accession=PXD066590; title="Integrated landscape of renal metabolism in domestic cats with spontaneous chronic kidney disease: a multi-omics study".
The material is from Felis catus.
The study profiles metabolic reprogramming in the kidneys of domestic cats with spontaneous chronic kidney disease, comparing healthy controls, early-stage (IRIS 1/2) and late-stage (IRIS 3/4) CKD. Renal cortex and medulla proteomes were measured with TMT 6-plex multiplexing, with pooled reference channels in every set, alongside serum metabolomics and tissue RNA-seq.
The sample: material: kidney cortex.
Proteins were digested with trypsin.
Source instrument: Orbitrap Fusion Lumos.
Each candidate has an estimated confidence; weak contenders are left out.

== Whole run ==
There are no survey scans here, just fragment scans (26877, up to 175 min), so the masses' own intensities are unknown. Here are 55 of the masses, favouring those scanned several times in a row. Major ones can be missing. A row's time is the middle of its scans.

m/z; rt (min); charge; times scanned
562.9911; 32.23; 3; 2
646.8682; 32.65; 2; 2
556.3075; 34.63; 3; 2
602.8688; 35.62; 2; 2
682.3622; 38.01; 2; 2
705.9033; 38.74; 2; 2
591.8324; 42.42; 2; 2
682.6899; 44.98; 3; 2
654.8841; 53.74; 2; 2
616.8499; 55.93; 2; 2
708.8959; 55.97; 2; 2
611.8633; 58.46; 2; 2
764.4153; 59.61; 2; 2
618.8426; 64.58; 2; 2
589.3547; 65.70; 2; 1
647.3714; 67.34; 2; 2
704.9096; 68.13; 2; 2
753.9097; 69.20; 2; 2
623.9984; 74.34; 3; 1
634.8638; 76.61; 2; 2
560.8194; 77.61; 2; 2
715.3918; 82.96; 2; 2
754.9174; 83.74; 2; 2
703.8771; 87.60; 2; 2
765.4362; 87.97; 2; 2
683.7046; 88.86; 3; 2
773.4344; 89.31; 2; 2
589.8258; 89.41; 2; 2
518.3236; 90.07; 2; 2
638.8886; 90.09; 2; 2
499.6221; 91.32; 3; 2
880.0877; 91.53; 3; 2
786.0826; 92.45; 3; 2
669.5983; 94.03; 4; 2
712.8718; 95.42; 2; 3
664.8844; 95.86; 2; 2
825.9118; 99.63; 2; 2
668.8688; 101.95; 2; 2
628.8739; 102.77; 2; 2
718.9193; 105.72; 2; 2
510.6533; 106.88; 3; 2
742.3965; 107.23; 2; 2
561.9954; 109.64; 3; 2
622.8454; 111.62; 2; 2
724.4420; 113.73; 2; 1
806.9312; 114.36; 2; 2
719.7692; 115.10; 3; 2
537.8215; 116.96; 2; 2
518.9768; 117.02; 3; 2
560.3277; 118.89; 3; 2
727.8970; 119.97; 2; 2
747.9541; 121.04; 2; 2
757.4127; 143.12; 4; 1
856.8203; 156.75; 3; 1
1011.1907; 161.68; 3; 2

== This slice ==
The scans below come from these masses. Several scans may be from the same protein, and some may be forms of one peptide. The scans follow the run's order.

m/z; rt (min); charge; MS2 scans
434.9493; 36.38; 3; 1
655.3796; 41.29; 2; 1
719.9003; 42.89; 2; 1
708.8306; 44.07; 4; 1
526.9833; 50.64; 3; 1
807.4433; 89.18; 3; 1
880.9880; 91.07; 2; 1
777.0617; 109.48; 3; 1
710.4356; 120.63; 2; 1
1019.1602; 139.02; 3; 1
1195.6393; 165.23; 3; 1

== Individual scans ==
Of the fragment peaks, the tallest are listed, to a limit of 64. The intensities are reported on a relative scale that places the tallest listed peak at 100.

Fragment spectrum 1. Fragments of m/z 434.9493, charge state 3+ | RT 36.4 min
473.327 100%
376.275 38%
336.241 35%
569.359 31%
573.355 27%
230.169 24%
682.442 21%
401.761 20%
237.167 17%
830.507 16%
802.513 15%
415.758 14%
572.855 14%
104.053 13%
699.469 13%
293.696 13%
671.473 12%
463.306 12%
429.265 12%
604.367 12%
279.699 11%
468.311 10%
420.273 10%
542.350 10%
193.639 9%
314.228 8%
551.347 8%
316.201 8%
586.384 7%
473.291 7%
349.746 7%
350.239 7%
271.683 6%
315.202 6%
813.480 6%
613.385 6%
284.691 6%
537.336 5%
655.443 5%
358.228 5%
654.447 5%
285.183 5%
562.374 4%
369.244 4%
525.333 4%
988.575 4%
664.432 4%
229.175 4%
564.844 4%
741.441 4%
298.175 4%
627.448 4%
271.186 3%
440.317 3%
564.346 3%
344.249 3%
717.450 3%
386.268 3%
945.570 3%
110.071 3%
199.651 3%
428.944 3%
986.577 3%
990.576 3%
Peptide call: [TMT6plex]-RVTIMPK[TMT6plex] - likely, 70%
Labelled peaks: 473.327 y2, 376.275 y1, 569.359 b3-NH3, 230.169 tag ion, 682.442 b4-NH3, 237.167 y2++, 830.507 b5, 802.513 a5, 415.758 b5++, 104.053 immonium M, 699.469 b4, 293.696 b3++, 671.473 a4, 604.367 y3, 468.311 b2-NH3, 193.639 b1++, 586.384 b3, 350.239 b4++, 813.480 b5-NH3, 284.691 b3-H2O++, 285.183 b3-NH3++, 717.450 y4, 386.268 b1, 428.944 parent-H2O+++

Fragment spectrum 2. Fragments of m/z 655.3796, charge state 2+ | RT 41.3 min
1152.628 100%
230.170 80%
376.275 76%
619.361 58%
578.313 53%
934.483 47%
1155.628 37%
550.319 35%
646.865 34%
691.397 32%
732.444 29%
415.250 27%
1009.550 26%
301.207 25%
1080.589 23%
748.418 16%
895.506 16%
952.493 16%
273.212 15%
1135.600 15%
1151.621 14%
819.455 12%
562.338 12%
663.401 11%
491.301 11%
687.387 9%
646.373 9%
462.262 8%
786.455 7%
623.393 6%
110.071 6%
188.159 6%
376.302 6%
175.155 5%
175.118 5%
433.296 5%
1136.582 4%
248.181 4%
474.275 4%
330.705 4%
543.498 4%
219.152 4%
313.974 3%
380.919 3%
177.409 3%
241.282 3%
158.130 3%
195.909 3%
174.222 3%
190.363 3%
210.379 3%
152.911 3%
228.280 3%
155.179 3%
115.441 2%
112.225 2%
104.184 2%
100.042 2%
Peptide call: [TMT6plex]-ANYIGADK[TMT6plex] - confident, 99%
From: Serum amyloid A protein (SAA, Q1T772)
Labelled peaks: 230.170 tag ion, 376.275 y1, 619.361 y4, 578.313 b3, 934.483 b7, 550.319 a3, 646.865 parent-NH3++, 691.397 b4, 732.444 y5, 415.250 b2, 1009.550 y7, 301.207 b1, 748.418 b5, 895.506 y6, 273.212 a1, 819.455 b6, 562.338 y3, 663.401 a4, 491.301 y2, 646.373 parent-H2O++, 474.275 y2-NH3

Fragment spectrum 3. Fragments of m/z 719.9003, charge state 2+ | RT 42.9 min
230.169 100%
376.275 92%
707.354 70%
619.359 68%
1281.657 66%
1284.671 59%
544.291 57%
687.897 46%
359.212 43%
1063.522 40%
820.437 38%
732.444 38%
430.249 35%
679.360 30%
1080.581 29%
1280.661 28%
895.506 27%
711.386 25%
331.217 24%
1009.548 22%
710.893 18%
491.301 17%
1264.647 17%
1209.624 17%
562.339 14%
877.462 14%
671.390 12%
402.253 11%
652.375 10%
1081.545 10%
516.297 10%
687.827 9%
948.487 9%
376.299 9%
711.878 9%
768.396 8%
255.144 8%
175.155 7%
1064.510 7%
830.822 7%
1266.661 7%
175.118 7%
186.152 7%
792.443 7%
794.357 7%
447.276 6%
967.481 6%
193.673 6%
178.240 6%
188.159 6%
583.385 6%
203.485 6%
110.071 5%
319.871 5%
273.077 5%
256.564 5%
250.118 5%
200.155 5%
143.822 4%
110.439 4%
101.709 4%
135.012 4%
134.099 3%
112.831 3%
Against scan 2, this peptide measures about 129.04 Da heavier. Shared peaks include scan 2's y1, y2, y3, y4, y5, y6 and y7. Shifted by that mass: scan 2's b1 to 430.249 (b2 here), b2 to 544.291 (b3 here), b3 to 707.354 (b4 here), b4 to 820.437 (b5 here), b5 to 877.462 (b6 here).
Peptide call: [TMT6plex]-EANYIGADK[TMT6plex] - confident, 99%
From: Serum amyloid A protein (SAA, Q1T772)
Labelled peaks: 230.169 tag ion, 376.275 y1, 707.354 b4, 619.359 y4, 544.291 b3, 359.212 b1, 1063.522 b8, 820.437 b5, 732.444 y5, 430.249 b2, 679.360 a4, 1080.581 y8, 895.506 y6, 711.386 parent-NH3++, 331.217 a1, 1009.548 y7, 710.893 parent-H2O++, 491.301 y2, 562.339 y3, 877.462 b6, 402.253 a2, 516.297 a3, 948.487 b7, 711.878 parent-NH3++ 13C, 1064.510 b8 13C, 792.443 a5

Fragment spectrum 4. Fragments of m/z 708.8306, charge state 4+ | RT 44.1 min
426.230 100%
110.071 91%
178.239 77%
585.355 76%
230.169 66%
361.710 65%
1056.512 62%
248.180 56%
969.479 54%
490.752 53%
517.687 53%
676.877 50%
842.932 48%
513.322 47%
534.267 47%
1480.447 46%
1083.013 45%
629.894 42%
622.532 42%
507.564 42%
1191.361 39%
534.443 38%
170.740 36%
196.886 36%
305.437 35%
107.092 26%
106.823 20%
Peptide call: [TMT6plex]-QVQHEESAEGEADHSGYAGELGFR - probable, 90%
From: Ubiquitin recognition factor in ER associated degradation 1 (UFD1, A0ABI7ZZC1)
Labelled peaks: 426.230 b5++, 110.071 immonium H, 585.355 b3, 230.169 tag ion, 361.710 b4++, 1056.512 y10, 969.479 y9, 490.752 b6++, 534.267 b7++

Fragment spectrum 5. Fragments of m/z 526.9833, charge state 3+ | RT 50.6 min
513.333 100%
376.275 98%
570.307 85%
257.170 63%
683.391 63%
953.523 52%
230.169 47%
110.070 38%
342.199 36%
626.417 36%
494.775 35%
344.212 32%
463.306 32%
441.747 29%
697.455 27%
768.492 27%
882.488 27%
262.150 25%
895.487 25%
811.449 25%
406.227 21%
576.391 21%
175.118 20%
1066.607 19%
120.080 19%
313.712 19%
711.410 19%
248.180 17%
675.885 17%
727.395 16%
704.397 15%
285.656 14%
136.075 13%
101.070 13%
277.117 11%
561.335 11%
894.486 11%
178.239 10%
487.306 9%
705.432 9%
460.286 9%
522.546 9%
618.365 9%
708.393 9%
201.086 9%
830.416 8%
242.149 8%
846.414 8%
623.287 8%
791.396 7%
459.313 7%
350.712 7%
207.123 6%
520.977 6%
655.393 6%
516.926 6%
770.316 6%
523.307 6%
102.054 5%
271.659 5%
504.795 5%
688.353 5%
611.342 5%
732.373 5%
Peptide call: [TMT6plex]-NPEIQAALHK[TMT6plex] - confident, 99%
From: Cytochrome P450 family 27 subfamily A member 1 (CYP27A1, A0ABI7YXW6)
Labelled peaks: 513.333 y2, 376.275 y1, 570.307 b3, 257.170 y2++, 683.391 b4, 953.523 b7, 230.169 tag ion, 110.070 immonium H, 626.417 y3, 344.212 b1, 697.455 y4, 768.492 y5, 882.488 b6, 811.449 b5, 1066.607 b8, 313.712 y3++, 101.070 immonium Q, 618.365 y9++, 242.149 int. IQ, 520.977 parent-H2O+++, 655.393 a4, 102.054 immonium E

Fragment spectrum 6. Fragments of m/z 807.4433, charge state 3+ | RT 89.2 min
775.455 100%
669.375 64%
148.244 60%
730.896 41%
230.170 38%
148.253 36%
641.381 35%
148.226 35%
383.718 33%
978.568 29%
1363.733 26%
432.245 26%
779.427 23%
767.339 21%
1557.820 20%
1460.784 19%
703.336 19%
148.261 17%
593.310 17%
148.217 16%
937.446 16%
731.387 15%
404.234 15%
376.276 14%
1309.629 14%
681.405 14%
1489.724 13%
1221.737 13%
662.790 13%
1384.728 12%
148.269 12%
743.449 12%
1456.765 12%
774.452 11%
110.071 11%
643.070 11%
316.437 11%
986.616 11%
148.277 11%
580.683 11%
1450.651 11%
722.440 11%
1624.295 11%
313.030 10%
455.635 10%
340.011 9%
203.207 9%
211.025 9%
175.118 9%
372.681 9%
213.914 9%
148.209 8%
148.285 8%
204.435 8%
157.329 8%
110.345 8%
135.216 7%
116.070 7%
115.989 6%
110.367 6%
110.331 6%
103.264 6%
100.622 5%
Peptide call: [TMT6plex]-SSPPAPPPPPGSGSPVTPQALPR - probable, 90%
From: SH3 domain binding protein 1 (SH3BP1, A0ABI8A0Z6)
Labelled peaks: 669.375 b5, 730.896 y15++, 230.170 tag ion, 641.381 a5, 978.568 y9, 1363.733 y14, 779.427 y16++, 1557.820 y16, 1460.784 y15, 731.387 y15++ 13C, 404.234 b2, 681.405 y6, 175.118 y1

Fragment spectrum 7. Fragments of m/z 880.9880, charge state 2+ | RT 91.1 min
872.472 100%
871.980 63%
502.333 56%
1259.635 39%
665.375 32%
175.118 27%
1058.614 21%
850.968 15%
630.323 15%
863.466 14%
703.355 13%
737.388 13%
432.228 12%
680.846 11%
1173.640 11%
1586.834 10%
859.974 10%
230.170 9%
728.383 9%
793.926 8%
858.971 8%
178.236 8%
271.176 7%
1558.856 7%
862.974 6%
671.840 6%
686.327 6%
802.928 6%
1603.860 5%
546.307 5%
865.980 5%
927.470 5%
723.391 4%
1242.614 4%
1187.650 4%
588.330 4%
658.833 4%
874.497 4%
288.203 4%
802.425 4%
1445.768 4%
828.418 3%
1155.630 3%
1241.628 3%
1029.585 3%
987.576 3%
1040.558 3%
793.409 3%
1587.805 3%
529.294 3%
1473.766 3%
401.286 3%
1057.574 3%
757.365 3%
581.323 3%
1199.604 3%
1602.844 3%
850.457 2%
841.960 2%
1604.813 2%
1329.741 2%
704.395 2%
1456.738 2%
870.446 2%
Peptide call: [TMT6plex]-SDRDALGISDTLIR - confident, 99%
From: Cystathionine gamma-lyase (CTH, A0ABI7Y2U1)
Labelled peaks: 872.472 parent-NH3++, 871.980 parent-H2O++, 502.333 y4, 1259.635 b10, 665.375 y12++, 175.118 y1, 1058.614 y10, 630.323 b10++, 703.355 b4, 737.388 b12++, 432.228 b2, 680.846 b11++, 1173.640 y11, 230.170 tag ion, 728.383 b12-H2O++, 793.926 b13++, 271.176 y2-NH3, 671.840 b11-H2O++, 686.327 b4-NH3, 927.470 b7-NH3, 1242.614 b10-NH3, 588.330 b3, 874.497 y8, 288.203 y2, 1445.768 a12, 1155.630 y11-H2O, 1241.628 b10-H2O, 1029.585 a8, 987.576 y9, 1040.558 b8-NH3, 529.294 b8++, 1473.766 b12, 401.286 y3, 1057.574 b8, 757.365 b5-NH3, 1329.741 y12, 704.395 y6, 1456.738 b12-NH3, 870.446 b6-NH3

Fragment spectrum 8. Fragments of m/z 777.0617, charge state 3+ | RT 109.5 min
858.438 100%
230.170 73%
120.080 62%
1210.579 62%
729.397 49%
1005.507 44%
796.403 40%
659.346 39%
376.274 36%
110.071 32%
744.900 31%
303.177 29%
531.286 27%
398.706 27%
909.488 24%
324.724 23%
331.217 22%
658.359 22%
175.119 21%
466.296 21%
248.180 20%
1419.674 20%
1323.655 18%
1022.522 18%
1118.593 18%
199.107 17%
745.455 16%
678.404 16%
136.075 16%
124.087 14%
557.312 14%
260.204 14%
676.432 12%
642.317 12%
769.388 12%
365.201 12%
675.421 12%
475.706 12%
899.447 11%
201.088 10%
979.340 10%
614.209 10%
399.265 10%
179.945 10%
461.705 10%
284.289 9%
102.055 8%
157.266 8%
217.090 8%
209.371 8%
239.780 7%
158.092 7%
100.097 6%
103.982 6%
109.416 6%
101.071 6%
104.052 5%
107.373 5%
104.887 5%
Peptide call: [TMT6plex]-TPETAEFLGEDLHQVEQR picked at isotope +1 - confident, 99%
From: SH3 domain binding protein 1 (SH3BP1, A0ABI8A0Z6)
Labelled peaks: 858.438 b6, 230.170 tag ion, 120.080 immonium F, 1210.579 y10, 729.397 b5, 1005.507 b7, 796.403 y6, 659.346 y5, 110.071 immonium H, 303.177 y2, 531.286 y4, 398.706 y6++, 909.488 y7, 331.217 b1, 658.359 b4, 175.119 y1, 1419.674 b11, 1323.655 y11, 1118.593 b8, 557.312 b3, 642.317 y5-NH3, 899.447 b14++, 201.088 int. AE, 102.055 immonium E, 158.092 y1-NH3, 101.071 immonium Q

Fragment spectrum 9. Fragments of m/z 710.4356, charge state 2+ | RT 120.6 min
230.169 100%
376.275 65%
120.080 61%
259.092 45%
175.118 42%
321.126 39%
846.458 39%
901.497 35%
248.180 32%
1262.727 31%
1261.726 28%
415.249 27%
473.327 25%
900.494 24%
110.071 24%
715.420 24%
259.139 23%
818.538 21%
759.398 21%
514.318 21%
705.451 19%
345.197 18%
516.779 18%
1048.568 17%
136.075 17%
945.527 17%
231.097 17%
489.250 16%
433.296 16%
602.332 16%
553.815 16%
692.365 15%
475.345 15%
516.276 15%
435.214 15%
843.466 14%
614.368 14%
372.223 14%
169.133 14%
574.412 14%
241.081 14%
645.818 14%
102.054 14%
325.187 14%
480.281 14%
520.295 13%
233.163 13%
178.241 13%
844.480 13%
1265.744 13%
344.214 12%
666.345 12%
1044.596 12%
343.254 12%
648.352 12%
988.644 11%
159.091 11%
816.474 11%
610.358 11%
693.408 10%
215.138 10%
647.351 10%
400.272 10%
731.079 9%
Peptide call: [TMT6plex]-DSGILMVVK[TMT6plex] - confident, 99%
From: C-X9-C motif containing 1 (A0ABI7XAB1)
Labelled peaks: 230.169 tag ion, 376.275 y1, 846.458 b6, 715.420 b5, 818.538 y5, 705.451 y4, 345.197 b1, 945.527 b7, 489.250 b3, 602.332 b4, 475.345 y2, 574.412 y3, 1044.596 b8, 988.644 y7

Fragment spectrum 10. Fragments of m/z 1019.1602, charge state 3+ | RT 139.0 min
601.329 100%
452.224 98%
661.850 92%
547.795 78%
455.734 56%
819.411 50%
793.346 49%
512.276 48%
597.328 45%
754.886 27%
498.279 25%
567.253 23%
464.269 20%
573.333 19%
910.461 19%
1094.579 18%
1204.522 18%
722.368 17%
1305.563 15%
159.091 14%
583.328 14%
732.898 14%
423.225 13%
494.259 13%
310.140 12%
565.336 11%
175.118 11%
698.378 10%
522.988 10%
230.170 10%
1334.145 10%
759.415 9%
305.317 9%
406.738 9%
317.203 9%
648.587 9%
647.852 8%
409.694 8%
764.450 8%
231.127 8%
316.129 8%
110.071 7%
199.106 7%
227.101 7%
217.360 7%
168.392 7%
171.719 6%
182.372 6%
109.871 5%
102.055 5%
Peptide call: [TMT6plex]-SFHPPDIAVEWEITGQPEPEN[Deamidated]NYR - probable, 90%
From: a variant or close relative of Ig-like domain-containing protein (A0ABI7Y1J8)
Labelled peaks: 601.329 b3, 452.224 y3, 661.850 b10++, 547.795 b8++, 455.734 b6++, 819.411 b12++, 793.346 y6, 512.276 b7++, 597.328 b9++, 754.886 b11++, 567.253 y4, 464.269 b2, 573.333 a3, 910.461 b6, 1094.579 b8, 1204.522 y10, 1305.563 y11, 159.091 immonium W, 423.225 int. PPDI, 494.259 int. PPDIA, 310.140 int. PPD, 175.118 y1, 698.378 b4, 230.170 tag ion, 317.203 b1, 316.129 int. EW, 110.071 immonium H, 199.106 int. PE-CO, 227.101 int. PE, 102.055 immonium E

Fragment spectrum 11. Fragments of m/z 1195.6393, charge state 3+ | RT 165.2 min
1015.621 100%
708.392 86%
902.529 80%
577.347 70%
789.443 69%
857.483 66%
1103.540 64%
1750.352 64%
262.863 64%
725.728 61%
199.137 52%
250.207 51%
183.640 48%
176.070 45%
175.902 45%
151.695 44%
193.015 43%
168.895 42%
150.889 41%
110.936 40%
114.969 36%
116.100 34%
Peptide call: [TMT6plex]-QFGNILILSGDVNLAESDLAYTQAIMGSGK[TMT6plex] picked at isotope +1 - possible, 55%
From: PABS domain-containing protein (SMS, A0ABI7VXD0), if the peptide is right
Labelled peaks: 1015.621 b7, 708.392 y5, 902.529 b6, 577.347 y4, 789.443 b5

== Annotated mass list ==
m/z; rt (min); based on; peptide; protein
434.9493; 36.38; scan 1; [TMT6plex]-RVTIMPK[TMT6plex] (uncertain); -
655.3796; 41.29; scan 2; [TMT6plex]-ANYIGADK[TMT6plex]; SAA
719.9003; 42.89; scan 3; [TMT6plex]-EANYIGADK[TMT6plex]; SAA
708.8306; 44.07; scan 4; [TMT6plex]-QVQHEESAEGEADHSGYAGELGFR; UFD1
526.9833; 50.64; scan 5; [TMT6plex]-NPEIQAALHK[TMT6plex]; CYP27A1
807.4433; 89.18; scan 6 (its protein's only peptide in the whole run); [TMT6plex]-SSPPAPPPPPGSGSPVTPQALPR; SH3BP1 (rests on one peptide)
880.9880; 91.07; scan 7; [TMT6plex]-SDRDALGISDTLIR; CTH
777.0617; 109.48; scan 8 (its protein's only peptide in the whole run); [TMT6plex]-TPETAEFLGEDLHQVEQR picked at isotope +1; SH3BP1 (rests on one peptide)
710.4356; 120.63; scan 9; [TMT6plex]-DSGILMVVK[TMT6plex]; C-X9-C motif containing 1 (A0ABI7XAB1)
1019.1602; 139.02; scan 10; [TMT6plex]-SFHPPDIAVEWEITGQPEPEN[Deamidated]NYR; a variant or close relative of Ig-like domain-containing protein (A0ABI7Y1J8)
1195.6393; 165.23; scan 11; [TMT6plex]-QFGNILILSGDVNLAESDLAYTQAIMGSGK[TMT6plex] picked at isotope +1 (uncertain); SMS, if the peptide is right

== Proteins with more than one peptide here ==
- Scans 2 and 3: 2 peptides of Serum amyloid A protein (SAA, Q1T772). These scans cover residues 43-51 of its 129 residues.
- Scans 6 and 8: 2 peptides of SH3 domain binding protein 1 (SH3BP1, A0ABI8A0Z6). These scans cover residues 21-38 and 623-645 of its 734 residues.